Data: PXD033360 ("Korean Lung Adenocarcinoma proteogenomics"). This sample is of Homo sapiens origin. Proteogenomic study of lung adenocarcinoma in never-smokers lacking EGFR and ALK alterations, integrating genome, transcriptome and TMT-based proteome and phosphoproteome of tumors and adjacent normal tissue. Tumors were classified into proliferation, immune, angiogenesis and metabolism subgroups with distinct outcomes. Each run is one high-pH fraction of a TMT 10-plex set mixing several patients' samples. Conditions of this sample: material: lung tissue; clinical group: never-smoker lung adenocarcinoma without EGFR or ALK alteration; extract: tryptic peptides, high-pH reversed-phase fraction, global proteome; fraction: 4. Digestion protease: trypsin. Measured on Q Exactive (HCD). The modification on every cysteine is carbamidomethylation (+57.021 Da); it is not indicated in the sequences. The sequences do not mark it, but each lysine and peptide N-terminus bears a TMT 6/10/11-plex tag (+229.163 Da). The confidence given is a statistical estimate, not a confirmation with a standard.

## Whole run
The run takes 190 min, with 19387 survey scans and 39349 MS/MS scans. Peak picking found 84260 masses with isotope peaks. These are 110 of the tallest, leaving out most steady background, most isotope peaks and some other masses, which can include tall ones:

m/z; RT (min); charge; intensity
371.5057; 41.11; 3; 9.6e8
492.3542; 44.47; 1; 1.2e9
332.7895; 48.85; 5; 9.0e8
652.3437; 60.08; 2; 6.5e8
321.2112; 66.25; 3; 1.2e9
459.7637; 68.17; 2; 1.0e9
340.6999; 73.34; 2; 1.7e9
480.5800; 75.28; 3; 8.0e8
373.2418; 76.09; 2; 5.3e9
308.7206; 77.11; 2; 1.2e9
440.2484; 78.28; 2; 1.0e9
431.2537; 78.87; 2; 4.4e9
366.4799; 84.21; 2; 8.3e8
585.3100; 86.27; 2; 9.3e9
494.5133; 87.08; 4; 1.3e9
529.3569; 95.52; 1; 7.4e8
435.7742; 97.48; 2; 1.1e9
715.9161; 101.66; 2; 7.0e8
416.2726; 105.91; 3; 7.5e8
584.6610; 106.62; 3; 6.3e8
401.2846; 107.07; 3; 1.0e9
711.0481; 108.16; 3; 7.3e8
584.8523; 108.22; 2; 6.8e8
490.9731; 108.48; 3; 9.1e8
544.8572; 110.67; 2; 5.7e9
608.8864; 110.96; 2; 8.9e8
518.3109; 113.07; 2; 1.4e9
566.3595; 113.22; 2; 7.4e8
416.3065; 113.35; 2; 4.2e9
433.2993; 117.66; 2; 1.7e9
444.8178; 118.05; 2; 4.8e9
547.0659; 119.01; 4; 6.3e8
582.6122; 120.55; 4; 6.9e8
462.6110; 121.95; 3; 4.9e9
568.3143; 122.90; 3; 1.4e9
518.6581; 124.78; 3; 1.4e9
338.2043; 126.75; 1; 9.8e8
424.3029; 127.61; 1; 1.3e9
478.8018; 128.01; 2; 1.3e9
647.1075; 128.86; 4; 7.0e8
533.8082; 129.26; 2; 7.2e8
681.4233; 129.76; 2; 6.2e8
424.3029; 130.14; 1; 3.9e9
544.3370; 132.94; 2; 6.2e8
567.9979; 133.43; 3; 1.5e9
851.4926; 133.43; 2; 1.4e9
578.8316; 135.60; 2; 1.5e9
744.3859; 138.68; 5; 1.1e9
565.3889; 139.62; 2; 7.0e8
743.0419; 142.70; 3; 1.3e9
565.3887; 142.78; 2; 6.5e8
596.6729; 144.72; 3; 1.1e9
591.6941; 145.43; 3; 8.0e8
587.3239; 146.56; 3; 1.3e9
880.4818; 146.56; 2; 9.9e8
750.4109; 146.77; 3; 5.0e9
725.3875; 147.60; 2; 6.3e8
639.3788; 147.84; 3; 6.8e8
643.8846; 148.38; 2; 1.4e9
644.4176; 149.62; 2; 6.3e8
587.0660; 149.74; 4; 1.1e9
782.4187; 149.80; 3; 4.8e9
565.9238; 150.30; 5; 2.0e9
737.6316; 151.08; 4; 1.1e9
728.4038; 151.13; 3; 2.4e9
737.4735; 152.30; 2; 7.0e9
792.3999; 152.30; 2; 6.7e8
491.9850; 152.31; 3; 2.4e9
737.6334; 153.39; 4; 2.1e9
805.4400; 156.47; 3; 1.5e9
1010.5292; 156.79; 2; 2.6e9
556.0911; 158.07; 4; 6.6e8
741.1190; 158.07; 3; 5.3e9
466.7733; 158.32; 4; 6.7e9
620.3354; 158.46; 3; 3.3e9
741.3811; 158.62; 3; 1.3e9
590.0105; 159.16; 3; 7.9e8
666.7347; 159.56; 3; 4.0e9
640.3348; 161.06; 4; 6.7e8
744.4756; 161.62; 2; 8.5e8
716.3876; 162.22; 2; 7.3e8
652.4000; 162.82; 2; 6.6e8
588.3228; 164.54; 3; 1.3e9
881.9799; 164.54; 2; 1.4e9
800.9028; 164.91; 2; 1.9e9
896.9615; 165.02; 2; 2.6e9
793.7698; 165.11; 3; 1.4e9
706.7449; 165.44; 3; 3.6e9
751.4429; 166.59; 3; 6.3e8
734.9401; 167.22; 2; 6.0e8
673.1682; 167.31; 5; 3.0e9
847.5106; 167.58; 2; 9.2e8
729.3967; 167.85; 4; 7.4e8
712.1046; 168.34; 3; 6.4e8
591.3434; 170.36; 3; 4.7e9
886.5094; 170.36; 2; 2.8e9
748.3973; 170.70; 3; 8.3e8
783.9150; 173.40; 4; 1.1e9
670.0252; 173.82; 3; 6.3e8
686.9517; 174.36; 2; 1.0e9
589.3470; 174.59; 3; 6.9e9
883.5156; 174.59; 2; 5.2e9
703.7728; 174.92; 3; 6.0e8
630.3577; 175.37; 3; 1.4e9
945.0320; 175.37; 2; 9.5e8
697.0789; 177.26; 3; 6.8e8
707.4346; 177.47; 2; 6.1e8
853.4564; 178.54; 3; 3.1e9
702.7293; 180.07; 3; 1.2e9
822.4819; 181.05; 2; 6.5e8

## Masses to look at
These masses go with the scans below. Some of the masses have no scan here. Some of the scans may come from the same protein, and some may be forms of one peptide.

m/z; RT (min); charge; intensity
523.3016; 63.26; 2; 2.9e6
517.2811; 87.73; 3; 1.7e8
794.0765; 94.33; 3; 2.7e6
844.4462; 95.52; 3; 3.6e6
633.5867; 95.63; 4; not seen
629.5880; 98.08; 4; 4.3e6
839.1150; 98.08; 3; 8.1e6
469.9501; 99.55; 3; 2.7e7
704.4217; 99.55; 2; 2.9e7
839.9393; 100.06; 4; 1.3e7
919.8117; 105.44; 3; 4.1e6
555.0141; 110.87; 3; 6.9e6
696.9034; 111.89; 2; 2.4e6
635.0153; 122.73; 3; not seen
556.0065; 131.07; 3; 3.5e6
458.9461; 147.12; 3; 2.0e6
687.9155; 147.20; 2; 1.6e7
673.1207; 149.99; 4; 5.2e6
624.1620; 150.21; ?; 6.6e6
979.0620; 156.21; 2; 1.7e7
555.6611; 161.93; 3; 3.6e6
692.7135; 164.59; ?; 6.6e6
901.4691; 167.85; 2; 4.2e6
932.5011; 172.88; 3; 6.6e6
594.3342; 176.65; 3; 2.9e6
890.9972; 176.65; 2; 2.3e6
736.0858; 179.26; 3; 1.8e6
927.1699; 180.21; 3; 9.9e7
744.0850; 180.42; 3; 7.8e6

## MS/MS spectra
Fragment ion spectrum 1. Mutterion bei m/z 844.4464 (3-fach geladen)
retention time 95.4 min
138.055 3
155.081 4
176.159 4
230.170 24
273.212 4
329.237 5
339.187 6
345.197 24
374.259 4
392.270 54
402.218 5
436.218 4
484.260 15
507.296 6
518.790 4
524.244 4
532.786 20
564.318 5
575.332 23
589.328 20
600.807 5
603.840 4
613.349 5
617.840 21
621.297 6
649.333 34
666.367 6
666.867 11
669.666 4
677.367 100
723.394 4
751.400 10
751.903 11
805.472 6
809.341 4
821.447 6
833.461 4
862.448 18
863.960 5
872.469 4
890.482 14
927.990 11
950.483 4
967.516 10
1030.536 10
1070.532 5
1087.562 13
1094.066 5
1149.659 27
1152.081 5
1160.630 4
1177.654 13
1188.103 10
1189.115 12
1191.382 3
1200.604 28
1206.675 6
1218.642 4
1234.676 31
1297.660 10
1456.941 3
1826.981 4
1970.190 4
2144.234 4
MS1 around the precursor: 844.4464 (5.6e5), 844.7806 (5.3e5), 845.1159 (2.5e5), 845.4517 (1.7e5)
What it could be: unidentified

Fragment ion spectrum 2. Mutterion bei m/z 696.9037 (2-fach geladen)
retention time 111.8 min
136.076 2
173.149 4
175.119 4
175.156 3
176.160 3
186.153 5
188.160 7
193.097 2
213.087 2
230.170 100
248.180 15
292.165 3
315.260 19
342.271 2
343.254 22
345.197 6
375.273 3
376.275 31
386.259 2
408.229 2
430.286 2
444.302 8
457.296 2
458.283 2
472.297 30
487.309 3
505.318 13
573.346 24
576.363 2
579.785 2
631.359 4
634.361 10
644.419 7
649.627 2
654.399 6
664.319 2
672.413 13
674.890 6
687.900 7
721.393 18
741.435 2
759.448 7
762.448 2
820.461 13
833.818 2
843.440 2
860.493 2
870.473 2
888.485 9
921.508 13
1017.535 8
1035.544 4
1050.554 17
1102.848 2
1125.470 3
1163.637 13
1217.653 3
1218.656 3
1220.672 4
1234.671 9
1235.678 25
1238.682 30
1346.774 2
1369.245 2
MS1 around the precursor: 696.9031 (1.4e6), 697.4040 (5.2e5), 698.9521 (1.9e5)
What it could be:
  LETVSEEK 0.99
Explained peaks: y1 376.275; y2 505.318; y3 634.361; y4 721.393; y5 820.461; y6 921.508; y7 1050.554; b1 343.254; b2 472.297; b3 573.346; b4 672.413; b5 759.448; b6 888.485; b7 1017.535; y2-H2O 487.309; b4-H2O 654.399; b5-H2O 741.435; b6-H2O 870.473; a1 315.260; a2 444.302; a4 644.419; a6 860.493; precursor-H2O 2+ 687.900; whole tag 230.170

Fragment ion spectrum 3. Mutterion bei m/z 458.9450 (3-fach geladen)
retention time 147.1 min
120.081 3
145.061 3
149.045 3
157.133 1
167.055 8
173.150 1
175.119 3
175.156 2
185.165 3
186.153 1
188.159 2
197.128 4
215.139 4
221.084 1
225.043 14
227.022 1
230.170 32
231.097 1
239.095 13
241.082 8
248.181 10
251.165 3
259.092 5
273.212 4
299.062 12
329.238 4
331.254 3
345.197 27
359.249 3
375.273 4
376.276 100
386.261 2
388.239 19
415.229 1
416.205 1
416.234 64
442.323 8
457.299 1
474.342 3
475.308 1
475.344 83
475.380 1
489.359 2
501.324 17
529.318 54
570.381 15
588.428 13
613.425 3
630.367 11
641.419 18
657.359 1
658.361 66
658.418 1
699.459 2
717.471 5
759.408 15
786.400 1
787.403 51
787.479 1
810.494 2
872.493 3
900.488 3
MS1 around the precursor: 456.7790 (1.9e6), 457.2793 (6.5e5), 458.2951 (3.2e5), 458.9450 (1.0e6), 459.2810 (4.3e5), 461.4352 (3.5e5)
What it could be:
  DAIEELVK 0.99
Explained peaks: y1 376.276; y2 475.344; y3 588.428; y4 717.471; b1 345.197; b2 416.234; b3 529.318; b4 658.361; b5 787.403; b6 900.488; y1-NH3 359.249; y4-H2O 699.459; a2 388.239; a3 501.324; a4 630.367; a5 759.408; a6 872.493; int. EE-CO 231.097; int. EE-H2O 241.082; int. EE 259.092; whole tag 230.170

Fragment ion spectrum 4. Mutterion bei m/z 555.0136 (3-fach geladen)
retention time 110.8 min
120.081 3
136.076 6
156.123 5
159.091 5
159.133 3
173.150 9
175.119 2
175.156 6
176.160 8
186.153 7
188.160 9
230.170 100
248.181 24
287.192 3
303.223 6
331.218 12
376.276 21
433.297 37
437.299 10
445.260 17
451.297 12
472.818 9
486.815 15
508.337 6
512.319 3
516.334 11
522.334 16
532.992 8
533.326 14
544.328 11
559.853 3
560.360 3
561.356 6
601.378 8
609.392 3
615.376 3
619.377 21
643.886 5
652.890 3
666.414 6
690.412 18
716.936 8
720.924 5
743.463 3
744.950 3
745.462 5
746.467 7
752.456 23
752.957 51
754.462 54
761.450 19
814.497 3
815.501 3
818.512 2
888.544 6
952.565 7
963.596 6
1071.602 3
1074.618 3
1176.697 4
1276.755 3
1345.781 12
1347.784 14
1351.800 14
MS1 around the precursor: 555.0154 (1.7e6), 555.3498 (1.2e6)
What it could be:
  TNVKAAWGK picked at isotope +1 0.99
Explained peaks: y1 376.276; y2 433.297; y3 619.377; y4 690.412; y5 761.450; y6 2+ 559.853; y7 2+ 609.392; y8 2+ 666.414; b1 331.218; b2 445.260; b3 544.328; b4 2+ 451.297; b5 2+ 486.815; b6 2+ 522.334; b7 2+ 615.376; b8 2+ 643.886; a1 303.223; a3 516.334; Imm-W 159.091; whole tag 230.170; y6 2+ 13C 560.360

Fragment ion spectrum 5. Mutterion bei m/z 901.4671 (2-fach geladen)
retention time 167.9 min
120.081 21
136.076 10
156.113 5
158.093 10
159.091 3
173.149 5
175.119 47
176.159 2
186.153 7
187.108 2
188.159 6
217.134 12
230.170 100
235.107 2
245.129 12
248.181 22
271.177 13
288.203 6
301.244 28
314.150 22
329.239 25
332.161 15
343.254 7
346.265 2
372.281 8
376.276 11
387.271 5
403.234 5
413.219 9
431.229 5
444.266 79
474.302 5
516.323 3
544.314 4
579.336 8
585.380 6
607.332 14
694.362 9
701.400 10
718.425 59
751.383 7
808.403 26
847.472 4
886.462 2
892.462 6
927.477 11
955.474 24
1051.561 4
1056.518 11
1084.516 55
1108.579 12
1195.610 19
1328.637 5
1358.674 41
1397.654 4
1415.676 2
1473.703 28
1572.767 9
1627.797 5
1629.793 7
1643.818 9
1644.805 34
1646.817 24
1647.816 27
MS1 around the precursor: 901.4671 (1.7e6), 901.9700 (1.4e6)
What it could be:
  VDYSGGFEPFSVLR 0.99
Explained peaks: y1 175.119; y2 288.203; y3 387.271; y4 474.302; y6 718.425; y7 847.472; y9 1051.561; y10 1108.579; y11 1195.610; y12 1358.674; y13 1473.703; b1 329.239; b2 444.266; b3 607.332; b4 694.362; b5 751.383; b6 808.403; b7 955.474; b8 1084.516; b10 1328.637; b11 1415.676; y1-NH3 158.093; y2-NH3 271.177; y6-NH3 701.400; b11-H2O 1397.654; a1 301.244; a3 579.336; a7 927.477; a8 1056.518; precursor-H2O 2+ 892.462; int. SV 187.108; int. PF-CO 217.134; int. FS 235.107; int. PF 245.129; int. PFS-H2O 314.150; int. PFS 332.161; int. PFSV 431.229; int. PFSVL 544.314; Imm-F 120.081; Imm-Y 136.076; whole tag 230.170

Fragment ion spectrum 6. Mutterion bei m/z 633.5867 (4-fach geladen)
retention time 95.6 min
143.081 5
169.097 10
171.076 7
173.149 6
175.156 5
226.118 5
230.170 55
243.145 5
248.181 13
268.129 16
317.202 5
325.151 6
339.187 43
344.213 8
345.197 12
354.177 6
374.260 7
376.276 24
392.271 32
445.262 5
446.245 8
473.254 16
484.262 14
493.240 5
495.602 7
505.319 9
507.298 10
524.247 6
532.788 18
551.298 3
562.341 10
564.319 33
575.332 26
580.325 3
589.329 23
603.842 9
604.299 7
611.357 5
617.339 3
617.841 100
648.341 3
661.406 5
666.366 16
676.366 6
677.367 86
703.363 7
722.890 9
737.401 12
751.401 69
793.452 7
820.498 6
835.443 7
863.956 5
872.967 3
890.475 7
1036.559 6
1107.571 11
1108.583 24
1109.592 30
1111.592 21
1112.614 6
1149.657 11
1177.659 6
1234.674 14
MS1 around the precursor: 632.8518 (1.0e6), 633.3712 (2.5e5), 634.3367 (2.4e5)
What it could be: no peptide assigned

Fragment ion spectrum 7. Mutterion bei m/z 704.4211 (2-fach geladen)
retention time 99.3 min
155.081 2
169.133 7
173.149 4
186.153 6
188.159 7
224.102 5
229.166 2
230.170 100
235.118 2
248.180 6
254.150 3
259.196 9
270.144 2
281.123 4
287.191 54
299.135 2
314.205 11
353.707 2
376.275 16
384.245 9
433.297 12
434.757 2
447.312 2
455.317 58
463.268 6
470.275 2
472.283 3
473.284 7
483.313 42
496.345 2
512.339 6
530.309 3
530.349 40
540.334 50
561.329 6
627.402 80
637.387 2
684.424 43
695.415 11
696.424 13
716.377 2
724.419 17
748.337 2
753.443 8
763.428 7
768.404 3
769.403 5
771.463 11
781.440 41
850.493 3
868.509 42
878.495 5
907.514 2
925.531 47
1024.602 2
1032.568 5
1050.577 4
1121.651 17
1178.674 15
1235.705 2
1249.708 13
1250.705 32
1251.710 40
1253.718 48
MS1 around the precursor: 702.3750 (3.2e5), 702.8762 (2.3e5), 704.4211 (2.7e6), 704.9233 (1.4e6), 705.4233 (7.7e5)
What it could be:
  GPVGPSGPPGK 0.99
Explained peaks: y1 376.275; y2 433.297; y3 530.349; y4 627.402; y5 684.424; y6 771.463; y7 868.509; y7 2+ 434.757; y8 925.531; y8 2+ 463.268; y9 1024.602; y10 1121.651; y10 2+ 561.329; b1 287.191; b2 384.245; b3 483.313; b4 540.334; b5 637.387; b6 724.419; b7 781.440; b8 878.495; b10 1032.568; y3-H2O 512.339; y6-H2O 753.443; y7-H2O 850.493; y8-H2O 907.514; b7-H2O 763.428; a1 259.196; a3 455.317; a6 696.424; precursor-H2O 2+ 695.415; int. GP 155.081; int. PVG 254.150; int. GPSG 299.135; whole tag 230.170

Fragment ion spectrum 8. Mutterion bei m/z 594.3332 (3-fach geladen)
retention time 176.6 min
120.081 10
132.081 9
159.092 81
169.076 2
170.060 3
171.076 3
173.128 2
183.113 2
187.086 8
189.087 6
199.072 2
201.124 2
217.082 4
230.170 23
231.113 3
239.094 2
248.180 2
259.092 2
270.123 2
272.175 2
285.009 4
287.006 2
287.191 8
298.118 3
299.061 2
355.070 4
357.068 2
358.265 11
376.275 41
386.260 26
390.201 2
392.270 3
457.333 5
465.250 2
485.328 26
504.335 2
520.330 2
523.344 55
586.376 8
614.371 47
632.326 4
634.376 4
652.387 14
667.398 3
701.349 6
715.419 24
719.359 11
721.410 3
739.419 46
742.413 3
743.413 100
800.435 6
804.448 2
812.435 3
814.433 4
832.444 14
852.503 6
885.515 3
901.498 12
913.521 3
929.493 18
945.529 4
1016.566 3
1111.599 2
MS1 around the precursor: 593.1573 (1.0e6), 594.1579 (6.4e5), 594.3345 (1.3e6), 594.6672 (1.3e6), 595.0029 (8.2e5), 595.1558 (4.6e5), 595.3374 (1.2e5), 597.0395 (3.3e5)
What it could be:
  GVVEEWLSEFK 0.99
Explained peaks: y1 376.275; y2 523.344; y3 652.387; y4 739.419; y5 852.503; b1 287.191; b2 386.260; b3 485.328; b4 614.371; b5 743.413; b6 929.493; y3-H2O 634.376; y4-H2O 721.410; b8-H2O 1111.599; a2 358.265; a3 457.333; a4 586.376; a5 715.419; a6 901.498; int. LS-CO 173.128; int. LS-H2O 183.113; int. SE-CO 189.087; int. SE-H2O 199.072; int. LS 201.124; int. SE 217.082; int. EE 259.092; Imm-F 120.081; Imm-W 159.092; whole tag 230.170

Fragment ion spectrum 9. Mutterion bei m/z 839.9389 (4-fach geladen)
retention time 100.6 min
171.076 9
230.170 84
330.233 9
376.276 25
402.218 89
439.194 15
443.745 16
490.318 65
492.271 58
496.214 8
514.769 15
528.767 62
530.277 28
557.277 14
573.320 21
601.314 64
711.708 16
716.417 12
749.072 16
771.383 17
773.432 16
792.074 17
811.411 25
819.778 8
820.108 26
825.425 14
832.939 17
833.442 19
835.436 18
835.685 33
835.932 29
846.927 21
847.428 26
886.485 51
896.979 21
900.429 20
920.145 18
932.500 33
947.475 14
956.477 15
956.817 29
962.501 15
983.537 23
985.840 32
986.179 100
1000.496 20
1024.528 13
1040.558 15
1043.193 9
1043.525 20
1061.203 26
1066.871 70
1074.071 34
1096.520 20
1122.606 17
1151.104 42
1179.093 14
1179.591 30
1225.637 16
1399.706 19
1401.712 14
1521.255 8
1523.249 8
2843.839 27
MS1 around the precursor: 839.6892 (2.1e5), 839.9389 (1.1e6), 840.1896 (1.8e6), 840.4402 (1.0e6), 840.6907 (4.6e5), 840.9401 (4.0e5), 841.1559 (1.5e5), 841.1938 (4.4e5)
What it could be:
  GDAGAP[+15.9949]GERGPP[+15.9949]GLAGAP[+15.9949]GLRGGAGPP[+15.9949]GPEGGK 0.70
Explained peaks: y1 376.276; y3 490.318; y5 716.417; y6 773.432; y7 886.485; y7 2+ 443.745; y8 983.537; y8 2+ 492.271; y9 1040.558; y12 1225.637; y18 2+ 896.979; y19 2+ 932.500; y22 2+ 1074.071; y23 2+ 1122.606; y24 2+ 1151.104; y25 3+ 819.778; y31 3+ 985.840; b2 402.218; b4 530.277; b5 601.314; b7 771.383; b8 900.429; b9 2+ 528.767; b10 2+ 557.277; b16 2+ 811.411; b17 2+ 846.927; b25 3+ 792.074; b30 3+ 956.477; b10-NH3 1096.520; b25-NH3 2+ 1179.093; a5 573.320; precursor-H2O 4+ 835.436; precursor-NH3 4+ 835.685; int. P[+15.9949]G 171.076; whole tag 230.170; precursor-NH3 4+ 13C 835.932; b17 2+ 13C 847.428; b30 3+ 13C 956.817; y31 3+ 13C 986.179; b25-NH3 2+ 13C 1179.591

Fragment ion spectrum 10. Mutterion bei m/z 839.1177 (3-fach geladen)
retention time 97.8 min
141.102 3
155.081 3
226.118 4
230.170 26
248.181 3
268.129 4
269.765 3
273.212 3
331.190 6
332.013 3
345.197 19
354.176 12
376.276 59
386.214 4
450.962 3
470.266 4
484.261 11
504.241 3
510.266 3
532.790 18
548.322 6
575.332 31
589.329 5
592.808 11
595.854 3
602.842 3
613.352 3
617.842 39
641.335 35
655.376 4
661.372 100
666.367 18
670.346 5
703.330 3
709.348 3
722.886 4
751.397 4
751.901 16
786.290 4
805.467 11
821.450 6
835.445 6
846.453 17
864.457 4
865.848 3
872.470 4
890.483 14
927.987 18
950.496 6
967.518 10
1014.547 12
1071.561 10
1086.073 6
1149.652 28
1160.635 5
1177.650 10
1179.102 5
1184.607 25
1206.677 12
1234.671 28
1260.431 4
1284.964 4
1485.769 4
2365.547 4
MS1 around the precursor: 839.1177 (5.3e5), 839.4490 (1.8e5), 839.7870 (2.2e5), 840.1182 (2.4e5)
What it could be:
  DGPRGPTGPIGPP[+15.9949]GPAGQP[+15.9949]GDK 0.90
Explained peaks: y1 376.276; y3 548.322; y4 661.372; y4 2+ 331.190; y6 846.453; y8 1014.547; y9 1071.561; y10 1184.607; y10 2+ 592.808; y11 2+ 641.335; y21 2+ 1086.073; b1 345.197; b4 655.376; b8 967.518; b8 2+ 484.261; b9 2+ 532.790; b10 1177.650; b10 2+ 589.329; b11 1234.671; b11 2+ 617.842; b12 2+ 666.367; b13 2+ 722.886; b14 2+ 751.397; b16 2+ 835.445; b18 2+ 927.987; y5-H2O 2+ 386.214; b8-NH3 950.496; b10-NH3 1160.635; a10 1149.652; a11 1206.677; int. GP 155.081; int. GPA 226.118; int. GPP[+15.9949] 268.129; int. PAGQ 354.176; whole tag 230.170

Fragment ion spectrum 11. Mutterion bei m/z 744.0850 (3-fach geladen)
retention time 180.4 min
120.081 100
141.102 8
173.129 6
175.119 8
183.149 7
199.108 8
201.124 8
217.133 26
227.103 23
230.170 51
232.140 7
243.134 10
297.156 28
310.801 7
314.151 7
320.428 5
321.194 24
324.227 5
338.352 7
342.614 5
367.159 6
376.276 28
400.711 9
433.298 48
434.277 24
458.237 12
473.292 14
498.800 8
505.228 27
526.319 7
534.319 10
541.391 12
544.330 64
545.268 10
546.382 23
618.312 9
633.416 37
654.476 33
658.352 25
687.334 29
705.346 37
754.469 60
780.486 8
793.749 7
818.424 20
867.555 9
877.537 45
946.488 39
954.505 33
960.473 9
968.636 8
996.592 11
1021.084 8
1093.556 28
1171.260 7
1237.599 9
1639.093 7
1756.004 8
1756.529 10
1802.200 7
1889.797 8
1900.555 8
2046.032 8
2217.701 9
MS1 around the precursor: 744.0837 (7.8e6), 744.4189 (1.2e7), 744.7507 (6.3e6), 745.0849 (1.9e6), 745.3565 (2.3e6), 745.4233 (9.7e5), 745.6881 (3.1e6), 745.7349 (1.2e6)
What it could be:
  CDISLQFFLPFSLGK 0.99
Explained peaks: y1 376.276; y2 433.298; y3 546.382; y4 633.416; y5 780.486; y6 877.537; b2 505.228; b3 618.312; b4 705.346; b5 818.424; b6 946.488; b7 1093.556; b4-H2O 687.334; int. IS-CO 173.129; int. IS 201.124; Imm-F 120.081; whole tag 230.170

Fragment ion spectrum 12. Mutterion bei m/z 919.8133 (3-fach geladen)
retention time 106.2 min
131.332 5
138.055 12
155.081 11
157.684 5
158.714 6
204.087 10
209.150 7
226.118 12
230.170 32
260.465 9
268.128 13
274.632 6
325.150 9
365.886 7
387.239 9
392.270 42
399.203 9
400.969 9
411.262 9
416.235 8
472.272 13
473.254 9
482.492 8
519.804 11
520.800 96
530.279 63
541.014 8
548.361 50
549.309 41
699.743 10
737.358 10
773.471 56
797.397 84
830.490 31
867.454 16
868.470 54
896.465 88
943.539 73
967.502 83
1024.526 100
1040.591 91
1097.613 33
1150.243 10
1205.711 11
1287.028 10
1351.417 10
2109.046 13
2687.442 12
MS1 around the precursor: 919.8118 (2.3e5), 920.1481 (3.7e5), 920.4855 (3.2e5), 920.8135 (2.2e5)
What it could be:
  GEGGPP[+15.9949]GVAGPP[+15.9949]GGSGPAGPP[+15.9949]GP[+15.9949]QGVK 0.35
Explained peaks: y5 773.471; y5 2+ 387.239; y6 830.490; y7 943.539; y7 2+ 472.272; y8 1040.591; y8 2+ 520.800; y9 1097.613; y9 2+ 549.309; y17 2+ 867.454; b2 416.235; b3 473.254; b4 530.279; b7 797.397; b8 896.465; b9 967.502; b10 1024.526; a8 868.470; int. GP 155.081; int. AGP 226.118; int. GPP[+15.9949] 268.128; int. GGPP[+15.9949] 325.150; whole tag 230.170

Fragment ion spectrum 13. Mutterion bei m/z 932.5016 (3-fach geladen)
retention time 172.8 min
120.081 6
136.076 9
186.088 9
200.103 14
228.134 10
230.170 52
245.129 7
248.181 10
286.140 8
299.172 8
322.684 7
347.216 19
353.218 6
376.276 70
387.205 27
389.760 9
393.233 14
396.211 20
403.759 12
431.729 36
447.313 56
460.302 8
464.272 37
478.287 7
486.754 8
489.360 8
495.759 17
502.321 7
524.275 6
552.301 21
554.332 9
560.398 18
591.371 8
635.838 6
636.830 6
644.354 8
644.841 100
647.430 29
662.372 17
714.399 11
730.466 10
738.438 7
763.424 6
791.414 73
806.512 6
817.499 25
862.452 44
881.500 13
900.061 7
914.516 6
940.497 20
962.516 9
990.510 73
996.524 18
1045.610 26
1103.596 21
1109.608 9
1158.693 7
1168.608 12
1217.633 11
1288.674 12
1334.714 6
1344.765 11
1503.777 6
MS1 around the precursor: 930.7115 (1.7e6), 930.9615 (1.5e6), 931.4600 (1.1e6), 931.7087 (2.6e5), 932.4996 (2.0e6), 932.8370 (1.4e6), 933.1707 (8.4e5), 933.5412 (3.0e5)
What it could be:
  YAPTEAQLNAVDALIDSM[+15.9949]SLAK 0.99
Explained peaks: y1 376.276; y2 447.313; y3 560.398; y4 647.430; y6 881.500; y7 996.524; y8 1109.608; b1 393.233; b2 464.272; b4 662.372; b5 791.414; b6 862.452; b7 990.510; b8 1103.596; b9 1217.633; b10 1288.674; y5-CH4SO 730.466; y6-CH4SO 817.499; y8-CH4SO 1045.610; y9-CH4SO 1158.693; y11-CH4SO 1344.765; a5 763.424; a7 962.516; int. NA 186.088; int. AQ 200.103; int. LN 228.134; int. AVD 286.140; int. LNA 299.172; Imm-Y 136.076; whole tag 230.170

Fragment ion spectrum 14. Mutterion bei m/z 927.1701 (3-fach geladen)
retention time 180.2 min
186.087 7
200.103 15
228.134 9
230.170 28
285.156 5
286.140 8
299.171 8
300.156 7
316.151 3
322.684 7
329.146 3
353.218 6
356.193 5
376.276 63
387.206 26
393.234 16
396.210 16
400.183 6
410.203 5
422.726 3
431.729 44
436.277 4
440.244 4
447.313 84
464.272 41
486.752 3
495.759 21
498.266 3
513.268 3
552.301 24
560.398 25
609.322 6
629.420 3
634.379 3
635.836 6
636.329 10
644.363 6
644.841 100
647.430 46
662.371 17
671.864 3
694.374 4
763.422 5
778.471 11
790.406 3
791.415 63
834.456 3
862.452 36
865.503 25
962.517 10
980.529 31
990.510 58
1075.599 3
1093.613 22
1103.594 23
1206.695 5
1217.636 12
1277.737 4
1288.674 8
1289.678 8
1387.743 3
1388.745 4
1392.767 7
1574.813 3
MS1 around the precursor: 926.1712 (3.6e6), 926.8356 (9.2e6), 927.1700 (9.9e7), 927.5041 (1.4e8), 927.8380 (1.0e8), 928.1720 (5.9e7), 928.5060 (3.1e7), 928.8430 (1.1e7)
Against scan 13, the neutral mass is about 15.99 Da lighter. Shared peaks include scan 13's b7, b8, b9, b10, y1, y2, y3 and y4. Shifted by that mass: that scan's y6 to 865.503, y7 to 980.529, y8 to 1093.613.
What it could be:
  YAPTEAQLNAVDALIDSMSLAK 0.99
Explained peaks: y1 376.276; y2 447.313; y3 560.398; y4 647.430; y5 778.471; y6 865.503; y7 980.529; y8 1093.613; y9 1206.695; y10 1277.737; y11 1392.767; b1 393.234; b2 464.272; b4 662.371; b5 791.415; b6 862.452; b7 990.510; b8 1103.594; b9 1217.636; b10 1288.674; b11 1387.743; y4-H2O 629.420; y7-H2O 962.517; y8-H2O 1075.599; b4-H2O 644.363; a2 436.277; a4 634.379; a5 763.422; a6 834.456; int. NA 186.087; int. AQ 200.103; int. LN 228.134; int. NAV 285.156; int. AVD 286.140; int. LNA 299.171; int. DAL 300.156; int. IDS 316.151; int. EAQ 329.146; int. QLN 356.193; int. NAVD 400.183; whole tag 230.170; b10 13C 1289.678; b11 13C 1388.745

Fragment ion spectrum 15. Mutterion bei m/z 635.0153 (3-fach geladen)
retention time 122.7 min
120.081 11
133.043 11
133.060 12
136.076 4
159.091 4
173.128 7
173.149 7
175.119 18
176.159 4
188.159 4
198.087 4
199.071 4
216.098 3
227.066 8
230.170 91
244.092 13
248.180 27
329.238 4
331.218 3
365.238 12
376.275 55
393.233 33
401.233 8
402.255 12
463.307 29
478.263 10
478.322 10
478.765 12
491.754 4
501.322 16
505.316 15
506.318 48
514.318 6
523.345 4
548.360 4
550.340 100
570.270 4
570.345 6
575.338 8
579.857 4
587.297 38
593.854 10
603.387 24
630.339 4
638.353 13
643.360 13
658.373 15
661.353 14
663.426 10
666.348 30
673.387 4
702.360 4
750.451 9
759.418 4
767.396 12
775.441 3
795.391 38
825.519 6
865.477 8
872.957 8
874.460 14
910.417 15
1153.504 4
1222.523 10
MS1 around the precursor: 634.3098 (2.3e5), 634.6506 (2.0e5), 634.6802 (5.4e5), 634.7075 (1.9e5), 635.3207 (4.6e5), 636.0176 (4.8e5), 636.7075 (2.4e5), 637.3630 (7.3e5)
What it could be:
  GNLEWKEPPSMR picked at isotope +1 0.80
Explained peaks: y1 175.119; y5 587.297; y8 2+ 630.339; b2 401.233; b3 514.318; b4 643.360; b6 2+ 593.854; b7 2+ 658.373; y5-NH3 570.270; Imm-W 159.091; whole tag 230.170

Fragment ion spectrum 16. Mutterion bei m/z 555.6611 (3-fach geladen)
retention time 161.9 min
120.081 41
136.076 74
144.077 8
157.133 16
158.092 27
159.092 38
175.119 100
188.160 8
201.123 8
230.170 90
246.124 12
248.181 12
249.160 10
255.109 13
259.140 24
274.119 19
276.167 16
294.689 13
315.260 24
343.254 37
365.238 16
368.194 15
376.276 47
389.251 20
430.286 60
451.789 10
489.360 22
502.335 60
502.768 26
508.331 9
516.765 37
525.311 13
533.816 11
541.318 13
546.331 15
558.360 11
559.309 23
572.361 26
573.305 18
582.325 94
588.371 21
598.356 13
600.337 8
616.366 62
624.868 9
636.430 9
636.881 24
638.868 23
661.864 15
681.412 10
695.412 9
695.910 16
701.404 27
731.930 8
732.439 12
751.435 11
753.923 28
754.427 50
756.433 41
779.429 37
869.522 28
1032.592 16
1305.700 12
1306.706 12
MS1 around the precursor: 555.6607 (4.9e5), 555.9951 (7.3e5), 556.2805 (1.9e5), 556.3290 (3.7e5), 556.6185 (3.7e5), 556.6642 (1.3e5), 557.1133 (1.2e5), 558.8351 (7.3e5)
What it could be:
  ISWYLRDIITR 0.99
Explained peaks: y1 175.119; y2 276.167; y3 389.251; y4 502.335; y8 2+ 525.311; y10 2+ 661.864; b1 343.254; b2 430.286; b3 616.366; b4 779.429; b7 2+ 582.325; b8 2+ 638.868; b9 2+ 695.412; y1-NH3 158.092; y2-NH3 259.140; y5-NH3 600.337; y6-NH3 756.433; y7-NH3 869.522; y8-NH3 1032.592; y10-NH3 1305.700; b3-H2O 598.356; a1 315.260; a3 588.371; a4 751.435; int. SW-CO 246.124; int. SW 274.119; Imm-Y 136.076; Imm-W 159.092; whole tag 230.170; y10-NH3 13C 1306.706

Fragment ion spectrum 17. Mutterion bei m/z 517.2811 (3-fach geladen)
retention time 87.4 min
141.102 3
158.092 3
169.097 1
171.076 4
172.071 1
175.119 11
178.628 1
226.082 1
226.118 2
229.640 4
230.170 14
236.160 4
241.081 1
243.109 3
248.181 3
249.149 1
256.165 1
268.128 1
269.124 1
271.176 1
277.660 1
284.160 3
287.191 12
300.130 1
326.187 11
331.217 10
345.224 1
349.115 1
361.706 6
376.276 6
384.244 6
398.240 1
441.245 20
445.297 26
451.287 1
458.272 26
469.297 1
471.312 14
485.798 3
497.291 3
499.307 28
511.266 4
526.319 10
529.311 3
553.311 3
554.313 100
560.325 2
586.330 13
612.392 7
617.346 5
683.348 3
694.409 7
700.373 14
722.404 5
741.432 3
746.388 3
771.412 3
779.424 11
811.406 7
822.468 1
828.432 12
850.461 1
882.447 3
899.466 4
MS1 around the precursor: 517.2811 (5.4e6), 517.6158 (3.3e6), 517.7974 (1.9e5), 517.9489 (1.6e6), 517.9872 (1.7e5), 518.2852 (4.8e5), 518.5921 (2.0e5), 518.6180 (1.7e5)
What it could be:
  GPP[+15.9949]GPAGANGAP[+15.9949]GLR 0.75
Explained peaks: y1 175.119; y3 345.224; y4 458.272; y4 2+ 229.640; y5 529.311; y6 586.330; y7 700.373; y8 771.412; y9 828.432; y10 899.466; b1 287.191; b2 384.244; b3 497.291; b4 554.313; b6 722.404; b7 779.424; b8 850.461; y1-NH3 158.092; y2-NH3 271.176; y4-NH3 441.245; y7-NH3 683.348; y9-NH3 811.406; y10-NH3 882.447; a3 469.297; a4 526.319; a6 694.409; a8 822.468; int. PA-CO 141.102; int. PA 169.097; int. P[+15.9949]G 171.076; int. NG 172.071; int. GPA 226.118; int. GAN 243.109; int. PP[+15.9949]G 268.128; int. P[+15.9949]GL 284.160; int. GANG 300.130; whole tag 230.170

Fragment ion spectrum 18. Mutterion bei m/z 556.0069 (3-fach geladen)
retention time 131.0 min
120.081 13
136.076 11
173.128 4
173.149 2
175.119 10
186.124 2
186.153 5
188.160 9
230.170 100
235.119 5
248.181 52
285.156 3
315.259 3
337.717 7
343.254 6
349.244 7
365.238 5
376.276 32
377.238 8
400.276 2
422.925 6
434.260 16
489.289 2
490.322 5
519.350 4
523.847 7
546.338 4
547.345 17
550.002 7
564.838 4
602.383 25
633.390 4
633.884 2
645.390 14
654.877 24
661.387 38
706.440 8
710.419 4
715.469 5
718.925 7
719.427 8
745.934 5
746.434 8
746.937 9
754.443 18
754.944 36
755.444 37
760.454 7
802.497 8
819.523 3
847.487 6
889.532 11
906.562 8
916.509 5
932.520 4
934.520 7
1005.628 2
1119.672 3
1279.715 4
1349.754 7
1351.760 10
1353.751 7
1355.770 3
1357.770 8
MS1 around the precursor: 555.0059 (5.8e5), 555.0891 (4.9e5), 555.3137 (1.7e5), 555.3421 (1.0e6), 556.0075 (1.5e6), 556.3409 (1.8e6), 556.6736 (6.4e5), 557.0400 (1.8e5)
What it could be:
  FGLNVSSISRK 0.99
Explained peaks: y1 376.276; y5 819.523; y6 906.562; y7 1005.628; y8 1119.672; y10 2+ 645.390; b1 377.238; b2 434.260; b3 547.345; b4 661.387; b5 760.454; b6 847.487; b7 934.520; y3-NH3 602.383; y4-NH3 715.469; y5-NH3 802.497; y6-NH3 889.532; b7-H2O 916.509; a1 349.244; a3 519.350; a4 633.390; precursor-H2O 3+ 550.002; int. GLN 285.156; Imm-F 120.081; whole tag 230.170

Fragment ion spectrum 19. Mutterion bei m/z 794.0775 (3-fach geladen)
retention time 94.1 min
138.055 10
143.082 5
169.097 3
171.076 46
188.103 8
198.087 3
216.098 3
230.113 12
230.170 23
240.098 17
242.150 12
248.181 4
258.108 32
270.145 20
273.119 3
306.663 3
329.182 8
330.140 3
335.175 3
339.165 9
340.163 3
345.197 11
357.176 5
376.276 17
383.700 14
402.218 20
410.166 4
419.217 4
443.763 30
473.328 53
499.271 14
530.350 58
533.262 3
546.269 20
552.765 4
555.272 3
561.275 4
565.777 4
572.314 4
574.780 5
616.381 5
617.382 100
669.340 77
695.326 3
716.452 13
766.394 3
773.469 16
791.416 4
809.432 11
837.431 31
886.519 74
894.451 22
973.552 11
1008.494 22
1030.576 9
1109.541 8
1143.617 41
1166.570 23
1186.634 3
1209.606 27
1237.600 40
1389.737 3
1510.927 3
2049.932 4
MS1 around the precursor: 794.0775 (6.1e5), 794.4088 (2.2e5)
What it could be:
  DGPP[+15.9949]GPAGNTGAP[+15.9949]GSP[+15.9949]GVSGPK 0.75
Explained peaks: y1 376.276; y2 473.328; y3 530.350; y4 617.382; y5 716.452; y6 773.469; y7 886.519; y7 2+ 443.763; y8 973.552; y9 1030.576; y10 1143.617; y10 2+ 572.314; b1 345.197; b2 402.218; b3 499.271; b5 669.340; b6 766.394; b7 837.431; b8 894.451; b9 1008.494; b10 1109.541; b11 1166.570; b12 1237.600; a7 809.432; a12 1209.606; int. P[+15.9949]G-CO 143.082; int. PA 169.097; int. P[+15.9949]G 171.076; int. NT-CO 188.103; int. NT-H2O 198.087; int. NT 216.098; int. TGA 230.113; int. P[+15.9949]GS-H2O 240.098; int. P[+15.9949]GS 258.108; int. P[+15.9949]GV 270.145; int. GNT 273.119; int. GNTG 330.140; int. P[+15.9949]GPA 339.165; int. PAGN 340.163; int. SP[+15.9949]GV 357.176; whole tag 230.170

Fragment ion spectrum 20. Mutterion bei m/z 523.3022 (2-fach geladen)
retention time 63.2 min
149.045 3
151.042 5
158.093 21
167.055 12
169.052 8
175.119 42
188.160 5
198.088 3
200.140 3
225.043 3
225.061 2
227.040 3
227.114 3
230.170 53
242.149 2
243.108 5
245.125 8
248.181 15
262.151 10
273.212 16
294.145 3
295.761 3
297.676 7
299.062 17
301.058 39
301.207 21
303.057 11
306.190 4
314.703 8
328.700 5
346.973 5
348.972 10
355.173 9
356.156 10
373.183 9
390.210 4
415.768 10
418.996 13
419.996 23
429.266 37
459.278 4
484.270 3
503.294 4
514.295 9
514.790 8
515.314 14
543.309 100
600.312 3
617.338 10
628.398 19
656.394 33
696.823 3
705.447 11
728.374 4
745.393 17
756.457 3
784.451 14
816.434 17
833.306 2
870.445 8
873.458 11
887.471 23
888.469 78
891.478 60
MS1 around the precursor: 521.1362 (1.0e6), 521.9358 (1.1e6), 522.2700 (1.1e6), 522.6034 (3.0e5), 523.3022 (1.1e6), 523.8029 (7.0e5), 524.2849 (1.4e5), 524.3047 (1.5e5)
What it could be:
  AQNIQSR 0.99
Explained peaks: y1 175.119; y2 262.151; y3 390.210; y4 503.294; y5 617.338; y6 745.393; b1 301.207; b2 429.266; b3 543.309; b4 656.394; b5 784.451; y1-NH3 158.093; y2-NH3 245.125; y3-NH3 373.183; y5-NH3 600.312; y6-NH3 728.374; a1 273.212; a3 515.314; a4 628.398; a5 756.457; precursor-H2O 2+ 514.295; precursor-NH3 2+ 514.790; int. IQ 242.149; int. QN 243.108; whole tag 230.170

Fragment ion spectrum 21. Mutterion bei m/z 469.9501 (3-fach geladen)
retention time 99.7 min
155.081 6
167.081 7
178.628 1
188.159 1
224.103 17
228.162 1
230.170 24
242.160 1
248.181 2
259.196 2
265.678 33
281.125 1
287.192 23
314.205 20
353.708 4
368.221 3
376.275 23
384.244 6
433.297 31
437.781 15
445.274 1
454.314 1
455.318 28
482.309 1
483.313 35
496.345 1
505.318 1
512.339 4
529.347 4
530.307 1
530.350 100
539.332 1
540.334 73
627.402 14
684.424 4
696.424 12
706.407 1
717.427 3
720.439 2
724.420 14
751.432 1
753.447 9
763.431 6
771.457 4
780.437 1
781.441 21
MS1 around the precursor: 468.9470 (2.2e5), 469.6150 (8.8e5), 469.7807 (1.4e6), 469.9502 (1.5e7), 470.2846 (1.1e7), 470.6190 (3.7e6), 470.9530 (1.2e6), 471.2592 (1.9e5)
The same neutral mass as scan 7, in a different charge state and at about the same time. Shared peaks include that scan's b6, b7, y1, y2, y3, y4, y5 and y6.
What it could be:
  GPVGPSGPPGK 0.99
Explained peaks: y1 376.275; y2 433.297; y3 530.350; y3 2+ 265.678; y4 627.402; y4 2+ 314.205; y5 684.424; y6 771.457; b1 287.192; b2 384.244; b3 483.313; b4 540.334; b6 724.420; b7 781.441; y3-H2O 512.339; y6-H2O 753.447; b6-H2O 706.407; b7-H2O 763.431; a1 259.196; a3 455.318; a6 696.424; int. GP 155.081; whole tag 230.170

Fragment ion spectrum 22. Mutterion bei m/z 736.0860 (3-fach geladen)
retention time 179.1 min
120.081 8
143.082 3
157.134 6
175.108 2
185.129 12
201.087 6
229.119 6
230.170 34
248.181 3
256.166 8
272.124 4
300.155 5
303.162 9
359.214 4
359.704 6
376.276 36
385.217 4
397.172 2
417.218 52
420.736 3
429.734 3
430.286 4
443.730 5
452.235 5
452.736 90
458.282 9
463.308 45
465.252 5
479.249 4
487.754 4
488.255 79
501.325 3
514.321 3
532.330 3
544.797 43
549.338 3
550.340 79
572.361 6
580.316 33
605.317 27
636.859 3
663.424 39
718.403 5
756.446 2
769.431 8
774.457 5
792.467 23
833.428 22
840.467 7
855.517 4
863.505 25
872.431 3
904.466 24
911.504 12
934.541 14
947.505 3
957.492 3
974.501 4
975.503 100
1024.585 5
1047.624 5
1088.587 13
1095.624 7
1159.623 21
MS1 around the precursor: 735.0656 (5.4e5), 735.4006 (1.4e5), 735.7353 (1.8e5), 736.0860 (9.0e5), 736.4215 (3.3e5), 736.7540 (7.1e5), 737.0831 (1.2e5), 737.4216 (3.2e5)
What it could be:
  EVM[+15.9949]LDAALALAAEISSK 0.99
Explained peaks: y1 376.276; y2 463.308; y3 550.340; y4 663.424; y5 792.467; y6 863.505; y7 934.541; y8 1047.624; b1 359.214; b2 458.282; b3 605.317; b4 718.403; b5 833.428; b6 904.466; b7 975.503; b8 1088.587; b9 1159.623; y3-H2O 532.330; y5-H2O 774.457; b5-CH4SO 769.431; b6-CH4SO 840.467; b7-CH4SO 911.504; b7-H2O 957.492; b8-CH4SO 1024.585; b9-CH4SO 1095.624; a2 430.286; a7 947.505; int. AA 143.082; int. AL-CO 157.134; int. AL 185.129; int. AE 201.087; int. LD 229.119; int. AAL 256.166; int. AAE 272.124; int. LDA 300.155; whole tag 230.170

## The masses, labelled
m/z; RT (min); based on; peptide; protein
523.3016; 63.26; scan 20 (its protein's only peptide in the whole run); AQNIQSR; ARHGAP4 (rests on one peptide)
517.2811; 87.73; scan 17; GPP[+15.9949]GPAGANGAP[+15.9949]GLR (uncertain); COL3A1, if the peptide is right
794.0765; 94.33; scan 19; DGPP[+15.9949]GPAGNTGAP[+15.9949]GSP[+15.9949]GVSGPK (uncertain); COL3A1, if the peptide is right
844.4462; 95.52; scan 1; not assigned; -
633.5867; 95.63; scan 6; not assigned; -
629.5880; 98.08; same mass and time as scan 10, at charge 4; DGPRGPTGPIGPP[+15.9949]GPAGQP[+15.9949]GDK; COL3A1
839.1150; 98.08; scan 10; DGPRGPTGPIGPP[+15.9949]GPAGQP[+15.9949]GDK; COL3A1
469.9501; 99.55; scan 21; GPVGPSGPPGK; COL3A1
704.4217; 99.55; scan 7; GPVGPSGPPGK; COL3A1
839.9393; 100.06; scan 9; GDAGAP[+15.9949]GERGPP[+15.9949]GLAGAP[+15.9949]GLRGGAGPP[+15.9949]GPEGGK (uncertain); COL3A1, if the peptide is right
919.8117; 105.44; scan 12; GEGGPP[+15.9949]GVAGPP[+15.9949]GGSGPAGPP[+15.9949]GP[+15.9949]QGVK (only a guess); COL3A1, if the peptide is right
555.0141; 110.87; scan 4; TNVKAAWGK picked at isotope +1; HBA1 (or a close relative)
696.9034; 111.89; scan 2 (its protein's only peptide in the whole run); LETVSEEK; OGFOD2 (rests on one peptide)
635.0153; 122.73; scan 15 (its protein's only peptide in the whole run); GNLEWKEPPSMR picked at isotope +1 (uncertain); FCGRT, if the peptide is right (rests on one peptide)
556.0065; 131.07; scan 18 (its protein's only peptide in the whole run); FGLNVSSISRK; SARNP (rests on one peptide)
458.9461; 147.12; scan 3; DAIEELVK; MRE11
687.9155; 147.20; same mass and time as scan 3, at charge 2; DAIEELVK; MRE11
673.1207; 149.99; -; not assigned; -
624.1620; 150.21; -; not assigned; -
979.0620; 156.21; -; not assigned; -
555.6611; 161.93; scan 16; ISWYLRDIITR; ECH1
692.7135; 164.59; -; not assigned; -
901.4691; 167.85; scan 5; VDYSGGFEPFSVLR; MRE11
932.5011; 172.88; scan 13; YAPTEAQLNAVDALIDSM[+15.9949]SLAK; XRCC5
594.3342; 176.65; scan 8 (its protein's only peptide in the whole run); GVVEEWLSEFK; HYCC1 (rests on one peptide)
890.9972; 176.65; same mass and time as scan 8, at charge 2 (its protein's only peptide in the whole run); GVVEEWLSEFK; HYCC1 (rests on one peptide)
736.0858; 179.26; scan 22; EVM[+15.9949]LDAALALAAEISSK; ECH1
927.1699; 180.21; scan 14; YAPTEAQLNAVDALIDSMSLAK; XRCC5
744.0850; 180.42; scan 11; CDISLQFFLPFSLGK; XRCC5

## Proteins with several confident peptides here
- Scans 3 and 5: 2 peptides of Double-strand break repair protein MRE11 (MRE11, P49959). These scans cover residues 367-380 and 468-475 of its 708 residues.
- Scans 7, 10 and 21: 2 peptides of Collagen alpha-1(III) chain (COL3A1, P02461). These scans cover residues 758-779 and 1140-1150 of its 1466 residues. Scans 9, 12, 17 and 19 may belong here too.
- Scans 11, 13 and 14: 2 peptides of X-ray repair cross-complementing protein 5 (XRCC5, P13010). These scans cover residues 157-171 and 444-465 of its 732 residues.
- Scans 16 and 22: 2 peptides of Delta(3,5)-Delta(2,4)-dienoyl-CoA isomerase, mitochondrial (ECH1, Q13011). These scans cover residues 138-148 and 251-267 of its 328 residues.